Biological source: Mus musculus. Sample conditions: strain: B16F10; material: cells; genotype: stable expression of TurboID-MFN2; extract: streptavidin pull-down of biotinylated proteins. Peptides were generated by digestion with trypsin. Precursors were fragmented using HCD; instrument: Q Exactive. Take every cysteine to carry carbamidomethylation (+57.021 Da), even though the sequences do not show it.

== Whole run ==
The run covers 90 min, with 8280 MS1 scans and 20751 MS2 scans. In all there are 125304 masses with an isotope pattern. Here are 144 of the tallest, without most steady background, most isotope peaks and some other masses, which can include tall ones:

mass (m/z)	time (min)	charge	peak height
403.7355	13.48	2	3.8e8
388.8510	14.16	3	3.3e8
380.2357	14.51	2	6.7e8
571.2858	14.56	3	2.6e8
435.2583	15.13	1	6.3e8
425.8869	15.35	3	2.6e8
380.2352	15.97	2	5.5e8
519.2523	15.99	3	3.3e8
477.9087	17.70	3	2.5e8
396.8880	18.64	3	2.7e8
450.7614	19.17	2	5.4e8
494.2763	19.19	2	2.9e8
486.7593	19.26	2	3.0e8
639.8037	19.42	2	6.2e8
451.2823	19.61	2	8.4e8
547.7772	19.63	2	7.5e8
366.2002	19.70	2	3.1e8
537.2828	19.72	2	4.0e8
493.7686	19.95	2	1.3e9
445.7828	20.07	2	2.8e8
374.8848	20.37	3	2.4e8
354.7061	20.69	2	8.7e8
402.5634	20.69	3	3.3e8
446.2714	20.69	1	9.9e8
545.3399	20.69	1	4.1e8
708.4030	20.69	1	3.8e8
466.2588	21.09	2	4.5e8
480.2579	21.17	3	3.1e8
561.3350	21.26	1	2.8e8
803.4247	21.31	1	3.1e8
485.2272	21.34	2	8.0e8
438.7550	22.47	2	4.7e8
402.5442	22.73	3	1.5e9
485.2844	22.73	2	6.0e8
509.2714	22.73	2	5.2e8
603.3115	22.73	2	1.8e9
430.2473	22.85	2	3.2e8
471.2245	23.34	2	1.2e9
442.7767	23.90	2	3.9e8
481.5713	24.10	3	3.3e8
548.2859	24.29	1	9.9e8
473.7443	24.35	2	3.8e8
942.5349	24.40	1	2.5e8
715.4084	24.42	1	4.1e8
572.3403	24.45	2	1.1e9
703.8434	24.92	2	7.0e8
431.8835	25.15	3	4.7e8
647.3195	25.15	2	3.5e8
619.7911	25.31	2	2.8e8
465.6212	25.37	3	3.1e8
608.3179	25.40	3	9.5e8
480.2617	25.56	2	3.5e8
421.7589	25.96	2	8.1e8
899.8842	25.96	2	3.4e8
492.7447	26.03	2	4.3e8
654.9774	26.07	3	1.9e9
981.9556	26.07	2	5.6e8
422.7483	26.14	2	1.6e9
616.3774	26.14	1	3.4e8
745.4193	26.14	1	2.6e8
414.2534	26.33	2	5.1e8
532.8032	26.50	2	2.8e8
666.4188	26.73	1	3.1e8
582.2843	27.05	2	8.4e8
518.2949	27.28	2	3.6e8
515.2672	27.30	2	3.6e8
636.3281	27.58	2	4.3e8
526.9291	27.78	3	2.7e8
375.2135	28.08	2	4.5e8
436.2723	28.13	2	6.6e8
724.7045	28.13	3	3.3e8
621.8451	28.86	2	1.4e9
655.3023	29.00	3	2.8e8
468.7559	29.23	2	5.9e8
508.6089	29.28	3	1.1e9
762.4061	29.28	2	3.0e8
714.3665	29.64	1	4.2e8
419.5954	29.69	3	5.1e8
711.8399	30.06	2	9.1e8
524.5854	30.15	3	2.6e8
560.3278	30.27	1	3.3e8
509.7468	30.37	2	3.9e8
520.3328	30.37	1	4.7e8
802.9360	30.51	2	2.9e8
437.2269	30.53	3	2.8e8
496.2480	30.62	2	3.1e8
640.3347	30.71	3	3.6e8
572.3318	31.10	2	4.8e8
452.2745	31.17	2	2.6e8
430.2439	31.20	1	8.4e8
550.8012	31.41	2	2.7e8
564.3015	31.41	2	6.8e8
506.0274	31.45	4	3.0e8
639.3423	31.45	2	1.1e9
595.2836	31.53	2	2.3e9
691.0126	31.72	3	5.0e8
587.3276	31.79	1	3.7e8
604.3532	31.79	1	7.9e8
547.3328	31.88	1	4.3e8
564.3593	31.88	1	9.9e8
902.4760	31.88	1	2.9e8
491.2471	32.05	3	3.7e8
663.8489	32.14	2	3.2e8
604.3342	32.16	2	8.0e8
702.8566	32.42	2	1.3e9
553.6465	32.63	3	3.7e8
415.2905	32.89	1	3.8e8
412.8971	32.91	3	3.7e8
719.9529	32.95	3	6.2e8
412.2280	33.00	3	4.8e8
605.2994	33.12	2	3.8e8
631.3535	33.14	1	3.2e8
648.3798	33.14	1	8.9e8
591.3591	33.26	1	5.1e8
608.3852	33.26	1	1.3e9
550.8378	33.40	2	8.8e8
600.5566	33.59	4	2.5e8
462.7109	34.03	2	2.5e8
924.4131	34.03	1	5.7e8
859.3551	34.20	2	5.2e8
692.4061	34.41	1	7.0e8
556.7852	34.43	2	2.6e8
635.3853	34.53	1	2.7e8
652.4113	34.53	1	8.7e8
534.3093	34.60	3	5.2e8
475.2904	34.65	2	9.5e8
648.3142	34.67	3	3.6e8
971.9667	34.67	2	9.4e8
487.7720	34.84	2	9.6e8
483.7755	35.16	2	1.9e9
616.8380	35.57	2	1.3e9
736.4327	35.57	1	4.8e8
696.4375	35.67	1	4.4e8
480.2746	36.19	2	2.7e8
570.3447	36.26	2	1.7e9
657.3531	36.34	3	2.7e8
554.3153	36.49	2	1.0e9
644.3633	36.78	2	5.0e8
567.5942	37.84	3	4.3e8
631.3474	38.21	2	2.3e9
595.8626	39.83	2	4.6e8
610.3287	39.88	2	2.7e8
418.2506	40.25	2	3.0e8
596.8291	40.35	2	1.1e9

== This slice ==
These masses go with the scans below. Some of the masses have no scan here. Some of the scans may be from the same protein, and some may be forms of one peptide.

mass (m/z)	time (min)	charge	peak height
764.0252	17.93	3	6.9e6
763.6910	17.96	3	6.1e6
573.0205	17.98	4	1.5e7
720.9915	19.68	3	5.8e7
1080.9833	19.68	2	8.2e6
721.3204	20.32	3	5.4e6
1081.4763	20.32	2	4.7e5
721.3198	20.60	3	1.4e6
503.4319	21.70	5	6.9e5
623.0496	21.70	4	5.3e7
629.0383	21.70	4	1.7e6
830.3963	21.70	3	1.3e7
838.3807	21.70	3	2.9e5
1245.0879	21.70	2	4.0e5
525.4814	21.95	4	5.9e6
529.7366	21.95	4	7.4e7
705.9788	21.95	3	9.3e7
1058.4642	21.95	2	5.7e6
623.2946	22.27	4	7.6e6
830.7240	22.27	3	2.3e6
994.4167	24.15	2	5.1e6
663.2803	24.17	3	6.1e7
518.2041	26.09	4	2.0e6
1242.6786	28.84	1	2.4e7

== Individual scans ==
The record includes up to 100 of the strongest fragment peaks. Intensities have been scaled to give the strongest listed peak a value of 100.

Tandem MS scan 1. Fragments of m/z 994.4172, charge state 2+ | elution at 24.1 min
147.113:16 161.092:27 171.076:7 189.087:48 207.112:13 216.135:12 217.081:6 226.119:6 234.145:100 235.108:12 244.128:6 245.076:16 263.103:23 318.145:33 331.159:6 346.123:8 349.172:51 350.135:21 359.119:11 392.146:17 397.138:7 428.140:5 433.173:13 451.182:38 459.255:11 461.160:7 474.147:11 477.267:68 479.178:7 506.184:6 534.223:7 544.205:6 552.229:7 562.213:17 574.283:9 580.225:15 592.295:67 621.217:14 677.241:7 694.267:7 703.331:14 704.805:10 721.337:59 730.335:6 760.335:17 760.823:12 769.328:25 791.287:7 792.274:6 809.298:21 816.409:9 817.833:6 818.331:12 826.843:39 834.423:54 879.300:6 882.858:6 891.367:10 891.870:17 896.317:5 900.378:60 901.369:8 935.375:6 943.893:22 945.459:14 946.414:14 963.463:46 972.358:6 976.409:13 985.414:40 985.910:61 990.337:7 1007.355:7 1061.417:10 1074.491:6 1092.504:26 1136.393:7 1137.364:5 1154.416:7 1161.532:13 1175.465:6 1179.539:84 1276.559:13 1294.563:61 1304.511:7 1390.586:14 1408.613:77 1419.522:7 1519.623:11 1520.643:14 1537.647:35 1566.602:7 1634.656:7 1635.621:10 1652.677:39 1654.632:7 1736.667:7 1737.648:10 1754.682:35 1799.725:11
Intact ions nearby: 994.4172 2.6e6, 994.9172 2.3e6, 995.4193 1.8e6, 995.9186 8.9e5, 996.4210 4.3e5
Interpretation: TSFDENDSEELEDKDSK
Posterior probability: 99%
Protein: Eukaryotic translation initiation factor 5B (Eif5b, Q05D44)
Peak assignments:
- 147.11: y1
- 161.09: a2
- 171.08: b2-H2O
- 189.09: b2
- 207.11: internal SF-CO
- 216.14: y2-H2O
- 217.08: internal SE
- 234.15: y2
- 235.11: internal SF
- 244.13: internal DK
- 245.08: internal DE
- 263.10: internal FD
- 318.15: b3-H2O
- 331.16: y3-H2O
- 346.12: internal SEE
- 349.17: y3
- 350.14: internal SFD
- 359.12: internal DEN
- 392.15: internal FDE
- 433.17: b4-H2O
- 451.18: b4
- 459.26: y4-H2O
- 474.15: internal DEND
- 477.27: y4
- 479.18: internal SFDE
- 552.23: a5
- 562.21: b5-H2O
- 574.28: y5-H2O
- 580.23: b5
- 592.30: y5
- 677.24: b6-NH3
- 694.27: b6
- 703.33: y6-H2O
- 704.81: y12^2+
- 721.34: y6
- 760.82: y13-NH3^2+
- 769.33: y13^2+
- 791.29: b7-H2O
- 792.27: b7-NH3
- 809.30: b7
- 816.41: y7-H2O
- 817.83: y14-H2O^2+
- 818.33: y14-NH3^2+
- 826.84: y14^2+
- 834.42: y7
- 879.30: b8-NH3
- 891.37: y15-H2O^2+
- 891.87: y15-NH3^2+
- 900.38: y15^2+
- 935.38: y16-NH3^2+
- 943.89: y16^2+
- 945.46: y8-H2O
- 963.46: y8
- 985.41: p-H2O^2+
- 985.91: p-NH3^2+
- 1007.36: b9-H2O
- 1074.49: y9-H2O
- 1092.50: y9
- 1136.39: b10-H2O
- 1154.42: b10
- 1161.53: y10-H2O
- 1179.54: y10
- 1276.56: y11-H2O
- 1294.56: y11
- 1390.59: y12-H2O
- 1408.61: y12
- 1537.65: y13
- 1634.66: y14-H2O
- 1652.68: y14
- 1736.67: b15-H2O
- 1737.65: b15-NH3
- 1754.68: b15

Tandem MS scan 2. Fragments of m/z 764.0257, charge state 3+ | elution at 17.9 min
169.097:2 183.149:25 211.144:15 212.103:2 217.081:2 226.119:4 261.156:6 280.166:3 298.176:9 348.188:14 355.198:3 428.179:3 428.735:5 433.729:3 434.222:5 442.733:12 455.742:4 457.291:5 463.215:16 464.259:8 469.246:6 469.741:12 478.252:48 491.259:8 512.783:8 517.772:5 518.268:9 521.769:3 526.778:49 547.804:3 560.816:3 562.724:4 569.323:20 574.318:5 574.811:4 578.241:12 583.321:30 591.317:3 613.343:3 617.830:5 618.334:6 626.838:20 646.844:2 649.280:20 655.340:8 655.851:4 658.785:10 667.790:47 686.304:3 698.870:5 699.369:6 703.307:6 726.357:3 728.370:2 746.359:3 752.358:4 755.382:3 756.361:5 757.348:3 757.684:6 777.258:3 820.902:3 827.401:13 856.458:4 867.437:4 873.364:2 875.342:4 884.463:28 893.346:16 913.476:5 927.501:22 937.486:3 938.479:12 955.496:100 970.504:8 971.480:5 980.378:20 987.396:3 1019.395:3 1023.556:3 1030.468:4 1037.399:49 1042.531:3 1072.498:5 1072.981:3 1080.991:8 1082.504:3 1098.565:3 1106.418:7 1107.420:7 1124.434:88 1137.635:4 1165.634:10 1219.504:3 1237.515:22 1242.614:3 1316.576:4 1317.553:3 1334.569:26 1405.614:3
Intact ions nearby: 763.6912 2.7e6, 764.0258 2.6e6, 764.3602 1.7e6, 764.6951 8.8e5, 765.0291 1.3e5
Interpretation: KTARPNSEAPLSGSEDADDSNK with an M+1 precursor
Posterior probability: 99%
Protein: Eukaryotic translation initiation factor 5B (Eif5b, Q05D44)
Peak assignments:
- 169.10: internal AP
- 183.15: internal PL-CO
- 211.14: internal PL
- 212.10: internal PN
- 217.08: internal SE
- 261.16: y2
- 280.17: internal PLS-H2O
- 298.18: internal PLS
- 348.19: y3
- 355.20: internal PLSG
- 428.18: internal PNSE
- 433.73: b8-H2O^2+
- 434.22: b8-NH3^2+
- 442.73: b8^2+
- 457.29: b4
- 463.22: y4
- 469.25: b9-H2O^2+
- 469.74: b9-NH3^2+
- 478.25: b9^2+
- 517.77: b10-H2O^2+
- 518.27: b10-NH3^2+
- 526.78: b10^2+
- 562.72: y11^2+
- 574.32: b11-H2O^2+
- 574.81: b11-NH3^2+
- 578.24: y5
- 583.32: b11^2+
- 617.83: b12-H2O^2+
- 618.33: b12-NH3^2+
- 626.84: b12^2+
- 646.84: b13-NH3^2+
- 649.28: y6
- 655.34: b13^2+
- 658.79: y13-H2O^2+
- 667.79: y13^2+
- 698.87: b14^2+
- 699.37: b14^2+ M+1
- 703.31: y14^2+
- 757.68: p-H2O^3+
- 820.90: b16^2+
- 856.46: a8
- 867.44: b8-NH3
- 875.34: y8-H2O
- 884.46: b8
- 893.35: y8
- 927.50: a9
- 937.49: b9-H2O
- 938.48: b9-NH3
- 955.50: b9
- 980.38: y9
- 1019.40: y10-H2O
- 1030.47: y20^2+
- 1037.40: y10
- 1080.99: y21^2+
- 1106.42: y11-H2O
- 1107.42: y11-NH3
- 1124.43: y11
- 1137.64: a11
- 1165.63: b11
- 1219.50: y12-H2O
- 1237.52: y12
- 1316.58: y13-H2O
- 1317.55: y13-NH3
- 1334.57: y13
- 1405.61: y14

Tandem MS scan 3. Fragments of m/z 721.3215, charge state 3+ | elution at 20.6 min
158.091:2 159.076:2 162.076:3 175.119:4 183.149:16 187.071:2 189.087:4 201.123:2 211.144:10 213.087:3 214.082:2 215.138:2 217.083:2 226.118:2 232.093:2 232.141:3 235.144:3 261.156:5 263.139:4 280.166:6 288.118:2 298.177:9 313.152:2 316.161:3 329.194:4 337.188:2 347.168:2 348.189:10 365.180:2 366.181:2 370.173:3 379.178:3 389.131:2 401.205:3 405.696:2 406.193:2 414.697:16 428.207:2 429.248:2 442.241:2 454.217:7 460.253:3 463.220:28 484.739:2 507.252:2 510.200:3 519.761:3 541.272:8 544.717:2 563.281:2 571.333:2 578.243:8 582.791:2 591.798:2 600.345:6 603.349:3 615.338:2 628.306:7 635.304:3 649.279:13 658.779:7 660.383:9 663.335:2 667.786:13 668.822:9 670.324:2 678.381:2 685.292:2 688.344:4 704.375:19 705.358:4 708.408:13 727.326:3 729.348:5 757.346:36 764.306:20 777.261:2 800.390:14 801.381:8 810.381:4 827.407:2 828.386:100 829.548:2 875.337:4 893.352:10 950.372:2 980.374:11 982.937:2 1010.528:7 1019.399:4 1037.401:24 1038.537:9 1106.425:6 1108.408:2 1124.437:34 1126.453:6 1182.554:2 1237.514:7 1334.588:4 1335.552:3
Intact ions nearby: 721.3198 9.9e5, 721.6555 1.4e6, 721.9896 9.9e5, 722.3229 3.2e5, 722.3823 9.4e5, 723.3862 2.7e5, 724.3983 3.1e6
Interpretation: TARPN(deam)SEAPLSGSEDADDSNK
Posterior probability: 95%
Protein: Eukaryotic translation initiation factor 5B (Eif5b, Q05D44)
Peak assignments:
- 159.08: internal DA-CO
- 183.15: internal PL-CO
- 187.07: internal DA
- 189.09: internal SE-CO
- 201.12: internal LS
- 211.14: internal PL
- 213.09: internal PN(deam)
- 214.08: internal SGS-H2O
- 217.08: internal SE
- 232.09: internal SGS
- 261.16: y2
- 280.17: internal PLS-H2O
- 288.12: internal SEA
- 298.18: internal PLS
- 329.19: b3
- 348.19: y3
- 370.17: b7-H2O^2+
- 379.18: b7^2+
- 389.13: internal GSED
- 405.70: b8-H2O^2+
- 414.70: b8^2+
- 454.22: b9-H2O^2+
- 463.22: y4
- 510.20: y10-H2O^2+
- 519.76: b10^2+
- 541.27: b5
- 563.28: b11^2+
- 578.24: y5
- 582.79: b12-H2O^2+
- 591.80: b12^2+
- 628.31: b6
- 635.30: b13^2+
- 649.28: y6
- 658.78: y13-H2O^2+
- 667.79: y13^2+
- 757.35: b7
- 764.31: y7
- 800.39: a8
- 810.38: b8-H2O
- 828.39: b8
- 875.34: y8-H2O
- 893.35: y8
- 980.37: y9
- 1010.53: a10
- 1019.40: y10-H2O
- 1037.40: y10
- 1038.54: b10
- 1106.43: y11-H2O
- 1124.44: y11
- 1237.51: y12
- 1334.59: y13

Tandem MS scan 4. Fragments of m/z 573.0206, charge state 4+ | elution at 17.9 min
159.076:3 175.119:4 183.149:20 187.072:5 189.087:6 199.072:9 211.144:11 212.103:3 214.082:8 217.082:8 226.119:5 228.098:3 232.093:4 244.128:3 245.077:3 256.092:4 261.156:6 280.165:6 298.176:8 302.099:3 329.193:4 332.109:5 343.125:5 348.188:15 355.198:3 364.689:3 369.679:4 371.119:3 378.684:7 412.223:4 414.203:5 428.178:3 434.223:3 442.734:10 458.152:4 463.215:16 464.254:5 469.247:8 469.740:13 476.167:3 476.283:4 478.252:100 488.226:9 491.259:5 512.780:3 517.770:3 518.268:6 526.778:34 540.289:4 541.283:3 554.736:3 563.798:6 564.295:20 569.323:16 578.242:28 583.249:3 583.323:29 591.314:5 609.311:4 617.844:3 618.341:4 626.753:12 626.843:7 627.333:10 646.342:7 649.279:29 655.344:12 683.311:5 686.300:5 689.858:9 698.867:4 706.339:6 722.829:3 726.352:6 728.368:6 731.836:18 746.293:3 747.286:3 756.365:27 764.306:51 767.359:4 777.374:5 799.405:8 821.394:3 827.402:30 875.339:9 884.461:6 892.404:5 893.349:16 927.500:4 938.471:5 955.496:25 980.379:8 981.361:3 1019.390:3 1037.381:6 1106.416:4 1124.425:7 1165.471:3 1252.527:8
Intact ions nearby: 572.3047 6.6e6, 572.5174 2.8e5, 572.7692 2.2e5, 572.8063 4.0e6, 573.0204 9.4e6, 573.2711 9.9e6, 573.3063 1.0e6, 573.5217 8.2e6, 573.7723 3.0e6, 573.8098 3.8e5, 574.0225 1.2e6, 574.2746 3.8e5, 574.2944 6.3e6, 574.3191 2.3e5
Compared with scan 3, the neutral mass is about 127.11 Da heavier. The peaks in common include that scan's y3, y4, y5, y6, y7, y8, y9 and y11. Moved by the same mass, divided by the ion's charge: that scan's b7 to 884.46 (b8 here), b7^2+ to 442.73 (b8^2+ here), b8 to 955.50 (b9 here), b8^2+ to 478.25 (b9^2+ here), b10^2+ to 583.32 (b11^2+ here).
Interpretation: KTARPNSEAPLSGSEDADDSNK
Posterior probability: 99%
Protein: Eukaryotic translation initiation factor 5B (Eif5b, Q05D44)
Peak assignments:
- 159.08: internal DA-CO
- 183.15: internal PL-CO
- 187.07: internal DA
- 189.09: internal SE-CO
- 199.07: internal SE-H2O
- 211.14: internal PL
- 212.10: internal PN
- 214.08: internal SGS-H2O
- 217.08: internal SE
- 232.09: internal SGS
- 244.13: y2-NH3
- 245.08: internal ED
- 261.16: y2
- 280.17: internal PLS-H2O
- 298.18: internal PLS
- 302.10: internal DAD
- 329.19: internal TAR
- 332.11: internal SED
- 348.19: y3
- 355.20: internal PLSG
- 428.18: internal PNSE
- 434.22: b8-NH3^2+
- 442.73: b8^2+
- 463.22: y4
- 469.25: b9-H2O^2+
- 469.74: b9-NH3^2+
- 478.25: b9^2+
- 517.77: b10-H2O^2+
- 518.27: b10-NH3^2+
- 526.78: b10^2+
- 578.24: y5
- 583.32: b11^2+
- 646.34: b13-H2O^2+
- 649.28: y6
- 655.34: b13^2+
- 689.86: b14-H2O^2+
- 698.87: b14^2+
- 746.29: y7-H2O
- 747.29: y7-NH3
- 764.31: y7
- 875.34: y8-H2O
- 884.46: b8
- 893.35: y8
- 927.50: a9
- 938.47: b9-NH3
- 955.50: b9
- 980.38: y9
- 1019.39: y10-H2O
- 1106.42: y11-H2O
- 1124.43: y11

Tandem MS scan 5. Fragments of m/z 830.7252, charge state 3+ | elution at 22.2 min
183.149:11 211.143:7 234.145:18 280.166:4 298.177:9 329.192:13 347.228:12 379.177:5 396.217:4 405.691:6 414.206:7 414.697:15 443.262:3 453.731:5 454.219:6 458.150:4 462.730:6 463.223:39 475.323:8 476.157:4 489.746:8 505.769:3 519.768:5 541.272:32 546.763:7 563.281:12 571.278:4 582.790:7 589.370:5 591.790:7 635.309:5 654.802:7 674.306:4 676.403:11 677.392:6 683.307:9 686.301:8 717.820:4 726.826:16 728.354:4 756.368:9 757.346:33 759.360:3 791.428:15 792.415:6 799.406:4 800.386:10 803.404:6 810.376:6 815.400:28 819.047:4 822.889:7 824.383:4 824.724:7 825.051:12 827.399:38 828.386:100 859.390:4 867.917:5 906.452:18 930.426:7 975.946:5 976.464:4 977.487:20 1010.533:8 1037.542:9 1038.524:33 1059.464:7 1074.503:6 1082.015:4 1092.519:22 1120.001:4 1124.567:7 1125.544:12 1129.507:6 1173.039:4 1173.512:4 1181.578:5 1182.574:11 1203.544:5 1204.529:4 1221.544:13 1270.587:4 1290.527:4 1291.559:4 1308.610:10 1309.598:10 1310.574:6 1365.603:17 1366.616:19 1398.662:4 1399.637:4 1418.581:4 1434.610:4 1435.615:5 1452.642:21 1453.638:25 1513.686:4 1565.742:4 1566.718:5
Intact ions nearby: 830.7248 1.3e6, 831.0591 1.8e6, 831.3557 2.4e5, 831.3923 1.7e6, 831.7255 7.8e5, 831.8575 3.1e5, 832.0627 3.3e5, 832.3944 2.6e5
Against scan 3, this peptide measures about 328.21 Da heavier. The peaks in common include that scan's b7^2+, b8, b8^2+, b10, b10^2+, b11^2+, b12^2+ and b13^2+. Shifted by that mass: scan 3's y2 to 589.37 (y5 here), y3 to 676.40 (y6 here), y4 to 791.43 (y7 here), y5 to 906.45 (y8 here), y6 to 977.49 (y9 here).
Interpretation: TARPN(deam)SEAPLSGSEDADDSNKLSK
Posterior probability: 90%
Protein: Eukaryotic translation initiation factor 5B (Eif5b, Q05D44)
Peak assignments:
- 183.15: internal PL-CO
- 211.14: internal PL
- 234.15: y2
- 280.17: internal PLS-H2O
- 298.18: internal PLS
- 329.19: b3
- 347.23: y3
- 379.18: b7^2+
- 396.22: y7^2+
- 405.69: b8-H2O^2+
- 414.70: b8^2+
- 443.26: internal SNKL
- 453.73: y8^2+
- 454.22: b9-H2O^2+
- 463.22: b9^2+
- 475.32: y4
- 519.77: b10^2+
- 541.27: b5
- 546.76: y10^2+
- 563.28: b11^2+
- 582.79: b12-H2O^2+
- 589.37: y5
- 591.79: b12^2+
- 635.31: b13^2+
- 654.80: y12^2+
- 674.31: y13-H2O^2+
- 676.40: y6
- 683.31: y13^2+
- 717.82: y14-H2O^2+
- 726.83: y14^2+
- 757.35: b7
- 791.43: y7
- 800.39: a8
- 810.38: b8-H2O
- 822.89: y16-H2O^2+
- 824.72: p-H2O^3+
- 825.05: p-NH3^3+
- 828.39: b8
- 906.45: y8
- 977.49: y9
- 1010.53: a10
- 1038.52: b10
- 1074.50: y10-H2O
- 1092.52: y10
- 1120.00: b22-H2O^2+
- 1125.54: b11
- 1182.57: b12
- 1203.54: y11-H2O
- 1204.53: y11-NH3
- 1221.54: y11
- 1291.56: y12-NH3
- 1308.61: y12
- 1365.60: y13
- 1366.62: y13 M+1
- 1398.66: b14
- 1435.62: y14-NH3
- 1452.64: y14
- 1453.64: y14 M+1
- 1513.69: b15
- 1565.74: y15
- 1566.72: b16-H2O

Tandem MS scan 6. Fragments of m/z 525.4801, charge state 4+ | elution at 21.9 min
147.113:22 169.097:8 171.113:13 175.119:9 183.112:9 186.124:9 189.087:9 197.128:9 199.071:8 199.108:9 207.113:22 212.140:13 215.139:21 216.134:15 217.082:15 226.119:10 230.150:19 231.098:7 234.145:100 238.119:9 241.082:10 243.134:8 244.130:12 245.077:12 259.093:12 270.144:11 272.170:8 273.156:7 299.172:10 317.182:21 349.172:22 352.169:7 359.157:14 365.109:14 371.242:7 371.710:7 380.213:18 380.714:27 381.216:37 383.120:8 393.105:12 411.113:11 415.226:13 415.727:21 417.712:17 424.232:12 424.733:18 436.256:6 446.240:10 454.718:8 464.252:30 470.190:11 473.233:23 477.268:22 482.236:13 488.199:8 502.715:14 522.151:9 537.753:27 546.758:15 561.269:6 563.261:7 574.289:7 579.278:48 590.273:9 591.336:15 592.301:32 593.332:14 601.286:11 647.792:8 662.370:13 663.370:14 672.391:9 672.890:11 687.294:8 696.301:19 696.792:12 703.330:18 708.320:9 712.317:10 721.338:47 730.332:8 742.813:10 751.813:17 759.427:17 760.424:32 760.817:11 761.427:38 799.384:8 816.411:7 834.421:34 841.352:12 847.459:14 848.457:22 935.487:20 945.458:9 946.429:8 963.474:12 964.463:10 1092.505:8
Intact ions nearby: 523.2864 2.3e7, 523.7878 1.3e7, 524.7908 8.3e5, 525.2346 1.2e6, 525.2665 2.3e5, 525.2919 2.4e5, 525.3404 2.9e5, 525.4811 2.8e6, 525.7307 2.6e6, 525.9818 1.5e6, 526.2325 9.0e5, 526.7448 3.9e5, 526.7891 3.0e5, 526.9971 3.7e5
Compared with scan 1, this peptide measures about 111.07 Da heavier. The peaks in common include scan 1's y2, y3, y4, y5, y6, y7, y8 and y9.
Interpretation: KTSFDEN(-nh3)DSEELEDKDSK
Posterior probability: 90%
Protein: Eukaryotic translation initiation factor 5B (Eif5b, Q05D44)
Peak assignments:
- 147.11: y1
- 189.09: internal TS
- 199.07: internal SE-H2O
- 212.14: b2-H2O
- 215.14: internal EL-CO
- 216.13: y2-H2O
- 217.08: internal SE
- 230.15: b2
- 231.10: internal EE-CO
- 234.15: y2
- 241.08: internal EE-H2O
- 243.13: internal EL
- 244.13: internal DK
- 245.08: internal DE
- 259.09: internal EE
- 299.17: b3-H2O
- 317.18: b3
- 349.17: y3
- 352.17: y6-H2O^2+
- 359.16: internal DKD
- 417.71: y7^2+
- 436.26: a4
- 446.24: b4-H2O
- 464.25: b4
- 473.23: y8-H2O^2+
- 477.27: y4
- 482.24: y8^2+
- 488.20: internal EDKD
- 537.75: y9-H2O^2+
- 546.76: y9^2+
- 561.27: b5-H2O
- 574.29: y5-H2O
- 579.28: b5
- 590.27: y10^2+
- 592.30: y5
- 647.79: y11^2+
- 687.29: y12-H2O^2+
- 696.30: y12^2+
- 703.33: y6-H2O
- 708.32: b6
- 721.34: y6
- 751.81: y13-H2O^2+
- 760.82: y13^2+
- 816.41: y7-H2O
- 834.42: y7
- 945.46: y8-H2O
- 946.43: y8-NH3
- 963.47: y8
- 1092.51: y9

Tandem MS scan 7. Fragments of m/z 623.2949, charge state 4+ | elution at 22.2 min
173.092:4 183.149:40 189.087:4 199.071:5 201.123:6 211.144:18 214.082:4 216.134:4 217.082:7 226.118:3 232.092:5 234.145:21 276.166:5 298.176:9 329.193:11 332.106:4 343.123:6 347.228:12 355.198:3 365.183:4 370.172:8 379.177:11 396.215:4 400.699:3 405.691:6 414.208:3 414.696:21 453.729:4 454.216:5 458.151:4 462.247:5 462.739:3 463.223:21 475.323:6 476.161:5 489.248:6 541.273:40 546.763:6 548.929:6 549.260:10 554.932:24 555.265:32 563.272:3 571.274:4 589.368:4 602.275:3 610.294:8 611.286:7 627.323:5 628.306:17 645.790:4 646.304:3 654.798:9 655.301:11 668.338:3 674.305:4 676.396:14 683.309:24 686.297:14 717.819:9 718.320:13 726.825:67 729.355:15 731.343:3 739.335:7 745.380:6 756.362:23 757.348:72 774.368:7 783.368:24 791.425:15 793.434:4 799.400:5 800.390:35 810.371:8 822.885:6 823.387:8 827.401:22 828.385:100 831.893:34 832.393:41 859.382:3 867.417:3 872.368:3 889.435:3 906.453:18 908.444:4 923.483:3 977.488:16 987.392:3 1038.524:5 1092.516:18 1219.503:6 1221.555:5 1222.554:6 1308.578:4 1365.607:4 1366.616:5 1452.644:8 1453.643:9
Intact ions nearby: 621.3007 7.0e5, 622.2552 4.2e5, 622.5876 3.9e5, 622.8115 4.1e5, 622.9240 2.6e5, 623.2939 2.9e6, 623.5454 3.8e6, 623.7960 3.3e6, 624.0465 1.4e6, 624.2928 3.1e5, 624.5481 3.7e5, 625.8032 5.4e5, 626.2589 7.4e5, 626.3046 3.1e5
The same neutral mass as scan 5, in a different charge state and at about the same time. Shared peaks include that scan's y10, y10^2+, y11, y12^2+, y13, y13^2+, y14 and y14^2+.
Interpretation: TARPN(deam)SEAPLSGSEDADDSNKLSK
Posterior probability: 98%
Protein: Eukaryotic translation initiation factor 5B (Eif5b, Q05D44)
Peak assignments:
- 173.09: b2
- 183.15: internal PL-CO
- 189.09: internal SE-CO
- 199.07: internal SE-H2O
- 201.12: internal LS
- 211.14: internal PL
- 214.08: internal SGS-H2O
- 216.13: y2-H2O
- 217.08: internal SE
- 232.09: internal SGS
- 234.15: y2
- 298.18: internal PLS
- 329.19: b3
- 332.11: internal N(deam)SE
- 347.23: y3
- 355.20: internal PLSG
- 370.17: b7-H2O^2+
- 379.18: b7^2+
- 396.22: y7^2+
- 405.69: b8-H2O^2+
- 414.70: b8^2+
- 453.73: y8^2+
- 454.22: b9-H2O^2+
- 463.22: b9^2+
- 475.32: y4
- 489.25: y9^2+
- 541.27: b5
- 546.76: y10^2+
- 554.93: y16^3+
- 555.27: y16^3+ M+1
- 571.27: internal PLSGSE
- 589.37: y5
- 602.28: y11-H2O^2+
- 610.29: b6-H2O
- 611.29: y11^2+
- 628.31: b6
- 645.79: y12-H2O^2+
- 654.80: y12^2+
- 655.30: y12^2+ M+1
- 674.31: y13-H2O^2+
- 676.40: y6
- 683.31: y13^2+
- 717.82: y14-H2O^2+
- 718.32: y14-H2O^2+ M+1
- 726.83: y14^2+
- 729.36: a7
- 739.34: b7-H2O
- 757.35: b7
- 774.37: y15-H2O^2+
- 783.37: y15^2+
- 791.43: y7
- 800.39: a8
- 810.37: b8-H2O
- 822.89: y16-H2O^2+
- 823.39: y16-NH3^2+
- 828.39: b8
- 831.89: y16^2+
- 832.39: y16^2+ M+1
- 867.42: y17^2+
- 906.45: y8
- 977.49: y9
- 1038.52: b10
- 1092.52: y10
- 1221.56: y11
- 1222.55: y11 M+1
- 1308.58: y12
- 1365.61: y13
- 1366.62: y13 M+1
- 1452.64: y14
- 1453.64: y14 M+1

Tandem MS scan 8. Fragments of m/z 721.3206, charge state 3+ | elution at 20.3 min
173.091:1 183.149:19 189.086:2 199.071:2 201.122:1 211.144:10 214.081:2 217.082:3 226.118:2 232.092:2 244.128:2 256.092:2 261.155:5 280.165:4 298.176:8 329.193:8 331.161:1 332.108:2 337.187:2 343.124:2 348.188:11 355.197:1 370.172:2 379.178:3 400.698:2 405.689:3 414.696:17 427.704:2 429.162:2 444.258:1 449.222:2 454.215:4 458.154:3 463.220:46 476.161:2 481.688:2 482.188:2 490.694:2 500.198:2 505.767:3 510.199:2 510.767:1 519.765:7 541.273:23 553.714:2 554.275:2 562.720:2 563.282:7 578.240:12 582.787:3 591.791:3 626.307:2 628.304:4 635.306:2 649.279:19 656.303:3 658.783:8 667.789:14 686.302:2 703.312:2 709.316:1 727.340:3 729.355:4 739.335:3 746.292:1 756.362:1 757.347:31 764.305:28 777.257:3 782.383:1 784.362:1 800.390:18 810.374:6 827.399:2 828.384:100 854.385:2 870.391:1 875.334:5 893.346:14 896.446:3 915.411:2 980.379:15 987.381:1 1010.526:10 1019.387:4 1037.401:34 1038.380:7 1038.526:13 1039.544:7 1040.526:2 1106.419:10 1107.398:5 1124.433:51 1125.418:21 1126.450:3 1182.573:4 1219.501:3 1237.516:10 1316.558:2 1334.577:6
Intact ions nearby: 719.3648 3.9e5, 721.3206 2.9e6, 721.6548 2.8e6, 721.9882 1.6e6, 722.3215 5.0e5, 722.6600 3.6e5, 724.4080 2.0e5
Same precursor as scan 3 and at about the same time. The peaks in common include that scan's y7, y8, y9, y10, y11, y12, y13 and y13^2+.
Interpretation: TARPN(deam)SEAPLSGSEDADDSNK
Posterior probability: 98%
Protein: Eukaryotic translation initiation factor 5B (Eif5b, Q05D44)
Peak assignments:
- 173.09: b2
- 183.15: internal PL-CO
- 189.09: internal SE-CO
- 199.07: internal SE-H2O
- 201.12: internal LS
- 211.14: internal PL
- 214.08: internal SGS-H2O
- 217.08: internal SE
- 232.09: internal SGS
- 244.13: y2-NH3
- 261.16: y2
- 280.17: internal PLS-H2O
- 298.18: internal PLS
- 329.19: b3
- 331.16: y3-NH3
- 332.11: internal N(deam)SE
- 348.19: y3
- 355.20: internal PLSG
- 370.17: b7-H2O^2+
- 379.18: b7^2+
- 405.69: b8-H2O^2+
- 414.70: b8^2+
- 429.16: internal PN(deam)SE
- 454.22: b9-H2O^2+
- 481.69: y9-H2O^2+
- 490.69: y9^2+
- 500.20: internal PN(deam)SEA
- 510.20: y10-H2O^2+
- 519.77: b10^2+
- 541.27: b5
- 553.71: y11-H2O^2+
- 554.28: b11-H2O^2+
- 562.72: y11^2+
- 563.28: b11^2+
- 578.24: y5
- 582.79: b12-H2O^2+
- 591.79: b12^2+
- 626.31: b13-H2O^2+
- 628.30: b6
- 635.31: b13^2+
- 649.28: y6
- 658.78: y13-H2O^2+
- 667.79: y13^2+
- 703.31: y14^2+
- 729.36: a7
- 739.34: b7-H2O
- 746.29: y7-H2O
- 757.35: b7
- 764.31: y7
- 800.39: a8
- 810.37: b8-H2O
- 828.38: b8
- 875.33: y8-H2O
- 893.35: y8
- 980.38: y9
- 1010.53: a10
- 1019.39: y10-H2O
- 1037.40: y10
- 1038.53: b10
- 1106.42: y11-H2O
- 1107.40: y11-NH3
- 1124.43: y11
- 1182.57: b12
- 1219.50: y12-H2O
- 1237.52: y12
- 1316.56: y13-H2O
- 1334.58: y13

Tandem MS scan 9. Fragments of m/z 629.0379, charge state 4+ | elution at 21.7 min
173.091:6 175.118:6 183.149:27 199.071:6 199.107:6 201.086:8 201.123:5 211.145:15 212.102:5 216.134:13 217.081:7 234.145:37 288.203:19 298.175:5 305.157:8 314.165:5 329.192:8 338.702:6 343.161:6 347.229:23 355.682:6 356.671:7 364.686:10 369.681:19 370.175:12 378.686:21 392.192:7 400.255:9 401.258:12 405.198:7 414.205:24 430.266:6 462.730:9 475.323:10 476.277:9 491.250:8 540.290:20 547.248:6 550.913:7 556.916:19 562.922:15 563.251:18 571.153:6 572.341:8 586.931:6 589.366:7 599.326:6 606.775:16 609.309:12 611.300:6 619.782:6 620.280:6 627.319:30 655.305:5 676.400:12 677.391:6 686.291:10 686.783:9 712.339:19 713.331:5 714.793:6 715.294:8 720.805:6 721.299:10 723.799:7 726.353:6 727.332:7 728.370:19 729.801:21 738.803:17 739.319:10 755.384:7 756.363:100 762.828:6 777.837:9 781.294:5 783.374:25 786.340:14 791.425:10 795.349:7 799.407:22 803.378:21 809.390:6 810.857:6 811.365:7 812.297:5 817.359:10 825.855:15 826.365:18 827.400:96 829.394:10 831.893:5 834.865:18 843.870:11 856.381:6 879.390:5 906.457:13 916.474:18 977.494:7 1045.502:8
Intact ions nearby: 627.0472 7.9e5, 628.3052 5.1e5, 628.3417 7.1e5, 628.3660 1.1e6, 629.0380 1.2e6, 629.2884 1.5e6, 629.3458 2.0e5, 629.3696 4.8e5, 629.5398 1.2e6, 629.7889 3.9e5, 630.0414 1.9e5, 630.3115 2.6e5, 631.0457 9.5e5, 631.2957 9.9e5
Relative to scan 5, this peptide measures about 22.97 Da heavier. Shared peaks include that scan's y2, y3, y4, y5, y6, y7, y8 and y9.
Interpretation: TARPNSEAPLSGSEDADDSNKLSK with an aluminium ion in place of three protons (+23.958 Da); the site is not settled
Posterior probability: 90%
Protein: Eukaryotic translation initiation factor 5B (Eif5b, Q05D44)
Peak assignments:
- 173.09: b2
- 183.15: internal PL-CO
- 199.07: internal SE-H2O
- 201.09: internal EA
- 201.12: internal LS
- 211.15: internal PL
- 212.10: internal PN
- 216.13: y2-H2O
- 217.08: internal SE
- 234.15: y2
- 298.18: internal PLS
- 305.16: b6-H2O^2+
- 314.17: b6^2+
- 329.19: b3
- 338.70: y6^2+
- 347.23: y3
- 369.68: b7-H2O^2+
- 370.18: b7-NH3^2+
- 378.69: b7^2+
- 405.20: b8-H2O^2+
- 414.21: b8^2+
- 462.73: b9^2+
- 475.32: y4
- 540.29: b5
- 562.92: y16^3+
- 572.34: y5-NH3
- 589.37: y5
- 599.33: a6
- 609.31: b6-H2O
- 627.32: b6
- 676.40: y6
- 686.29: y13-H2O^2+
- 686.78: y13-NH3^2+
- 728.37: a7
- 729.80: y14-H2O^2+
- 738.80: y14^2+
- 756.36: b7
- 786.34: y15-H2O^2+
- 791.43: y7
- 795.35: y15^2+
- 799.41: a8
- 809.39: b8-H2O
- 827.40: b8
- 834.87: y16-H2O^2+
- 843.87: y16^2+
- 879.39: y17^2+
- 906.46: y8
- 977.49: y9

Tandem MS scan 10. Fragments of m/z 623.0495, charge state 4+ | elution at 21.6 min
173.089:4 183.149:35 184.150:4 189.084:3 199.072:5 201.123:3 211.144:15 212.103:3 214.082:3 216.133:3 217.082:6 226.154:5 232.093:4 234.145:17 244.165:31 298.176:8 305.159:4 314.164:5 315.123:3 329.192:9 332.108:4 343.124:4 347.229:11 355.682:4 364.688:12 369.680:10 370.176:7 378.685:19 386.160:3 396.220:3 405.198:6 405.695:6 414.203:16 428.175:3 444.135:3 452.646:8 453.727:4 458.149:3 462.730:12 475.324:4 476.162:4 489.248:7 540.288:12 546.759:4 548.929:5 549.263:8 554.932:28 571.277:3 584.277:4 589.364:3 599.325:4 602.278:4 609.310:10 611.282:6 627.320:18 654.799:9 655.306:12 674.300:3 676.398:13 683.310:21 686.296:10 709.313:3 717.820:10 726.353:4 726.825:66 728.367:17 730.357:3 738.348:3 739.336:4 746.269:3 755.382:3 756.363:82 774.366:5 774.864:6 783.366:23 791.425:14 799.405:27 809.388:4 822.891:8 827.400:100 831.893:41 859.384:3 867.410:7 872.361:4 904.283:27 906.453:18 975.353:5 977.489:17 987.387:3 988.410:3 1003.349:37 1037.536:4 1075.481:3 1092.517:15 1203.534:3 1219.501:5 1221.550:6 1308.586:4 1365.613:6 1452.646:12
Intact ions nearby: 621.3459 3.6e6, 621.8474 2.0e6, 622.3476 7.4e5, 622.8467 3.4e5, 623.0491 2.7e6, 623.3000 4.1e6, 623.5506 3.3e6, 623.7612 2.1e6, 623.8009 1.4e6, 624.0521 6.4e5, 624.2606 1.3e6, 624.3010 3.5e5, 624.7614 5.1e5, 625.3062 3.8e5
Against scan 7, the neutral mass is about 0.98 Da lighter. Recurring here: scan 7's y13, y13^2+, y14, y14^2+, y15^2+, y16^2+, y16^3+ and y17^2+. Moved by the same mass, divided by the ion's charge: that scan's b5 to 540.29, b6 to 627.32, b7 to 756.36, b7^2+ to 378.69, b8 to 827.40.
Interpretation: TARPNSEAPLSGSEDADDSNKLSK
Posterior probability: 99%
Protein: Eukaryotic translation initiation factor 5B (Eif5b, Q05D44)
Peak assignments:
- 173.09: b2
- 183.15: internal PL-CO
- 199.07: internal SE-H2O
- 201.12: internal LS
- 211.14: internal PL
- 212.10: internal PN
- 214.08: internal SGS-H2O
- 216.13: y2-H2O
- 217.08: internal SE
- 232.09: internal SGS
- 234.15: y2
- 298.18: internal PLS
- 305.16: b6-H2O^2+
- 314.16: b6^2+
- 329.19: b3
- 332.11: internal SED
- 347.23: y3
- 369.68: b7-H2O^2+
- 370.18: b7-NH3^2+
- 378.69: b7^2+
- 396.22: y7^2+
- 405.20: b8-H2O^2+
- 405.70: b8-NH3^2+
- 414.20: b8^2+
- 428.18: internal PNSE
- 453.73: y8^2+
- 462.73: b9^2+
- 475.32: y4
- 489.25: y9^2+
- 540.29: b5
- 546.76: y10^2+
- 554.93: y16^3+
- 589.36: y5
- 599.33: a6
- 602.28: y11-H2O^2+
- 609.31: b6-H2O
- 611.28: y11^2+
- 627.32: b6
- 654.80: y12^2+
- 655.31: y12^2+ M+1
- 674.30: y13-H2O^2+
- 676.40: y6
- 683.31: y13^2+
- 717.82: y14-H2O^2+
- 726.83: y14^2+
- 728.37: a7
- 738.35: b7-H2O
- 739.34: b7-NH3
- 756.36: b7
- 774.37: y15-H2O^2+
- 774.86: y15-H2O^2+ M+1
- 783.37: y15^2+
- 791.43: y7
- 799.41: a8
- 809.39: b8-H2O
- 822.89: y16-H2O^2+
- 827.40: b8
- 831.89: y16^2+
- 867.41: y17^2+
- 906.45: y8
- 977.49: y9
- 1037.54: b10
- 1075.48: y10-NH3
- 1092.52: y10
- 1221.55: y11
- 1308.59: y12
- 1365.61: y13
- 1452.65: y14

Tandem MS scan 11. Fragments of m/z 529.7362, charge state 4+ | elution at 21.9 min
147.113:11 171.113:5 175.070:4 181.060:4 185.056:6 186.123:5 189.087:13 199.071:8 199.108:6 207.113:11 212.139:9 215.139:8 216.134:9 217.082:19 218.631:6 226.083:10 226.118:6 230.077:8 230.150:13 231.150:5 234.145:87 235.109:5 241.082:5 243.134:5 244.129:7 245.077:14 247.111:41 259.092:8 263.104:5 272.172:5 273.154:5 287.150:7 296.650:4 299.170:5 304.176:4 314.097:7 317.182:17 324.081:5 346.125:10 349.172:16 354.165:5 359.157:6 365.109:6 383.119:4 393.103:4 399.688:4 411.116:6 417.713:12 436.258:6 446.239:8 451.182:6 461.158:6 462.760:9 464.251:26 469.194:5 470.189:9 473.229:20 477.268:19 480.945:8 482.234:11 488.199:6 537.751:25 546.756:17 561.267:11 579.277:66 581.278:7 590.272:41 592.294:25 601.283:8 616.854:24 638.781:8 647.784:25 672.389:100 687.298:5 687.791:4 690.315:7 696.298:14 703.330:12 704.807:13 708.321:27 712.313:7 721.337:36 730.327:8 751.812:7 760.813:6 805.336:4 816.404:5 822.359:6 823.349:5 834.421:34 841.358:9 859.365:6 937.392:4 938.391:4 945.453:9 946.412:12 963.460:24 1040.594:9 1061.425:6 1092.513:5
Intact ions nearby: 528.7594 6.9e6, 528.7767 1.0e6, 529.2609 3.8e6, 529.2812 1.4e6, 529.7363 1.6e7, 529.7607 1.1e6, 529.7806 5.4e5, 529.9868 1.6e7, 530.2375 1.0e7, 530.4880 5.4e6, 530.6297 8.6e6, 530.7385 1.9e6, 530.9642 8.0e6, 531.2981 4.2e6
Compared with scan 6, this peptide measures about 17.02 Da heavier. Shared peaks include that scan's y7, y7^2+, y8, y8^2+, y9, y9^2+, y10^2+ and y11^2+. Shifted by that mass, divided by the ion's charge: that scan's y12^2+ to 704.81.
Interpretation: KTSFDENDSEELEDKDSK
Posterior probability: 99%
Protein: Eukaryotic translation initiation factor 5B (Eif5b, Q05D44)
Peak assignments:
- 147.11: y1
- 189.09: internal TS
- 199.07: internal SE-H2O
- 207.11: internal SF-CO
- 212.14: b2-H2O
- 215.14: internal EL-CO
- 216.13: y2-H2O
- 217.08: internal SE
- 230.08: internal ND
- 230.15: b2
- 234.15: y2
- 235.11: internal SF
- 241.08: internal EE-H2O
- 243.13: internal EL
- 244.13: internal DK
- 245.08: internal DE
- 259.09: internal EE
- 263.10: internal FD
- 296.65: y5^2+
- 299.17: b3-H2O
- 317.18: b3
- 346.13: internal SEE
- 349.17: y3
- 359.16: internal DKD
- 417.71: y7^2+
- 436.26: a4
- 446.24: b4-H2O
- 451.18: internal TSFD
- 464.25: b4
- 469.19: b8^2+
- 473.23: y8-H2O^2+
- 477.27: y4
- 482.23: y8^2+
- 488.20: internal EDKD
- 537.75: y9-H2O^2+
- 546.76: y9^2+
- 561.27: b5-H2O
- 579.28: b5
- 590.27: y10^2+
- 592.29: y5
- 638.78: y11-H2O^2+
- 647.78: y11^2+
- 690.32: b6-H2O
- 696.30: y12-NH3^2+
- 703.33: y6-H2O
- 704.81: y12^2+
- 708.32: b6
- 721.34: y6
- 760.81: y13-NH3^2+
- 805.34: b7-NH3
- 816.40: y7-H2O
- 822.36: b7
- 834.42: y7
- 937.39: b8
- 938.39: b8 M+1
- 945.45: y8-H2O
- 963.46: y8
- 1092.51: y9

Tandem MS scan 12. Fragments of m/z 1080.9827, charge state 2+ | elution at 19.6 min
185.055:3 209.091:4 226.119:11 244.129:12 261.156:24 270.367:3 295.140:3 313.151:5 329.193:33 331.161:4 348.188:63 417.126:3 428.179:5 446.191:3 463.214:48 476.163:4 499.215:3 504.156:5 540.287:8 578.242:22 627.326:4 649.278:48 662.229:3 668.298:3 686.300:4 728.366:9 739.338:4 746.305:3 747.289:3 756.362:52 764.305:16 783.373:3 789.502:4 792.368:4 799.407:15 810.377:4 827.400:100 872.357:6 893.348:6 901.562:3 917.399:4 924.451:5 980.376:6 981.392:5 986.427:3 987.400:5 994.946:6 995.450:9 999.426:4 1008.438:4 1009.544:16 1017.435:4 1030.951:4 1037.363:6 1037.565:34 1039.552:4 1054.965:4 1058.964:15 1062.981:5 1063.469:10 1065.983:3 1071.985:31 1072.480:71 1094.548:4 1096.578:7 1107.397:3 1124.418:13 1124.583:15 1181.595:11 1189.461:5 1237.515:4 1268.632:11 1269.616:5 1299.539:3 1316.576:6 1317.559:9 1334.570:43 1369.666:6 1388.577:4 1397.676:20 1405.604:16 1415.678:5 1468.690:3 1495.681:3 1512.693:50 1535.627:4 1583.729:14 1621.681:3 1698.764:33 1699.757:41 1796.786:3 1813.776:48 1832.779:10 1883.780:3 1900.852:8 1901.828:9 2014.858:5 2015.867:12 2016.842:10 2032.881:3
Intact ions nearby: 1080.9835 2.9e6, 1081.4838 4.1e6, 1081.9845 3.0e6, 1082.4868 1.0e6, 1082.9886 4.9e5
Relative to scan 8, this peptide measures about 0.99 Da lighter. Recurring here: that scan's y3, y5, y6, y7, y8, y9, y12 and y13. Moved by the same mass: that scan's b5 to 540.29, b6 to 627.33, b7 to 756.36, b8 to 827.40, b12 to 1181.60.
Interpretation: TARPNSEAPLSGSEDADDSNK
Posterior probability: 99%
Protein: Eukaryotic translation initiation factor 5B (Eif5b, Q05D44)
Peak assignments:
- 244.13: y2-NH3
- 261.16: y2
- 329.19: b3
- 331.16: y3-NH3
- 348.19: y3
- 417.13: internal DADD
- 428.18: internal PNSE
- 446.19: y4-NH3
- 463.21: y4
- 499.22: internal PNSEA
- 540.29: b5
- 578.24: y5
- 627.33: b6
- 649.28: y6
- 728.37: a7
- 739.34: b7-NH3
- 756.36: b7
- 764.31: y7
- 792.37: b16^2+
- 799.41: a8
- 810.38: b8-NH3
- 827.40: b8
- 893.35: y8
- 924.45: b9
- 980.38: y9
- 986.43: y19-NH3^2+
- 994.95: y19^2+
- 995.45: y19^2+ M+1
- 999.43: b20-NH3^2+
- 1071.99: p-H2O^2+
- 1072.48: p-NH3^2+
- 1107.40: y11-NH3
- 1181.60: b12
- 1237.52: y12
- 1268.63: b13
- 1334.57: y13
- 1369.67: a14
- 1388.58: y14-NH3
- 1397.68: b14
- 1405.60: y14
- 1512.69: b15
- 1583.73: b16
- 1621.68: y16
- 1698.76: b17
- 1699.76: b17 M+1
- 1813.78: b18
- 1832.78: y18
- 1883.78: b19-NH3
- 2014.86: b20
- 2015.87: b20 M+1

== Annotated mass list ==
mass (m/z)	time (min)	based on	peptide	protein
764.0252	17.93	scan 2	KTARPNSEAPLSGSEDADDSNK with an M+1 precursor	Eif5b
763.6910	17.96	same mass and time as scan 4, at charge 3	KTARPNSEAPLSGSEDADDSNK	Eif5b
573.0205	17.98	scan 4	KTARPNSEAPLSGSEDADDSNK	Eif5b
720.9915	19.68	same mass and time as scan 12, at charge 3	TARPNSEAPLSGSEDADDSNK	Eif5b
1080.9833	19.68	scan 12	TARPNSEAPLSGSEDADDSNK	Eif5b
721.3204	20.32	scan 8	TARPN(deam)SEAPLSGSEDADDSNK	Eif5b
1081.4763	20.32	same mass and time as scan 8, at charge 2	TARPN(deam)SEAPLSGSEDADDSNK	Eif5b
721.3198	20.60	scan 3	TARPN(deam)SEAPLSGSEDADDSNK	Eif5b
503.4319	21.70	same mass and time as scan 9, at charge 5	TARPNSEAPLSGSEDADDSNKLSK + an aluminium ion in place of three protons (+23.958 Da) (site open)	Eif5b
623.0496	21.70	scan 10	TARPNSEAPLSGSEDADDSNKLSK	Eif5b
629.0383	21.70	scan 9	TARPNSEAPLSGSEDADDSNKLSK and an aluminium ion in place of three protons (+23.958 Da), position not fixed by the fragments	Eif5b
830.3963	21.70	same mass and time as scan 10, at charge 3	TARPNSEAPLSGSEDADDSNKLSK	Eif5b
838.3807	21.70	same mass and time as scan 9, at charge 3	TARPNSEAPLSGSEDADDSNKLSK with an aluminium ion in place of three protons (+23.958 Da); the site is not settled	Eif5b
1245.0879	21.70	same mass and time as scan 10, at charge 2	TARPNSEAPLSGSEDADDSNKLSK	Eif5b
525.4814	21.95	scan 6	KTSFDEN(-nh3)DSEELEDKDSK	Eif5b
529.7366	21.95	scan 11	KTSFDENDSEELEDKDSK	Eif5b
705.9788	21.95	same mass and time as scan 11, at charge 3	KTSFDENDSEELEDKDSK	Eif5b
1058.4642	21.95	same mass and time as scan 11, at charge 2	KTSFDENDSEELEDKDSK	Eif5b
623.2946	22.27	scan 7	TARPN(deam)SEAPLSGSEDADDSNKLSK	Eif5b
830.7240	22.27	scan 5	TARPN(deam)SEAPLSGSEDADDSNKLSK	Eif5b
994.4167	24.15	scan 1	TSFDENDSEELEDKDSK	Eif5b
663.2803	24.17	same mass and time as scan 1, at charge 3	TSFDENDSEELEDKDSK	Eif5b
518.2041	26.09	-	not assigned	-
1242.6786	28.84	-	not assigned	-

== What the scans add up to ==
- Scans 1, 2, 3, 4, 5, 6, 7, 8, 9, 10, 11 and 12: 5 peptides of Eukaryotic translation initiation factor 5B (Eif5b, Q05D44). These scans cover residues 106-123 and 126-150 of its 1216 residues.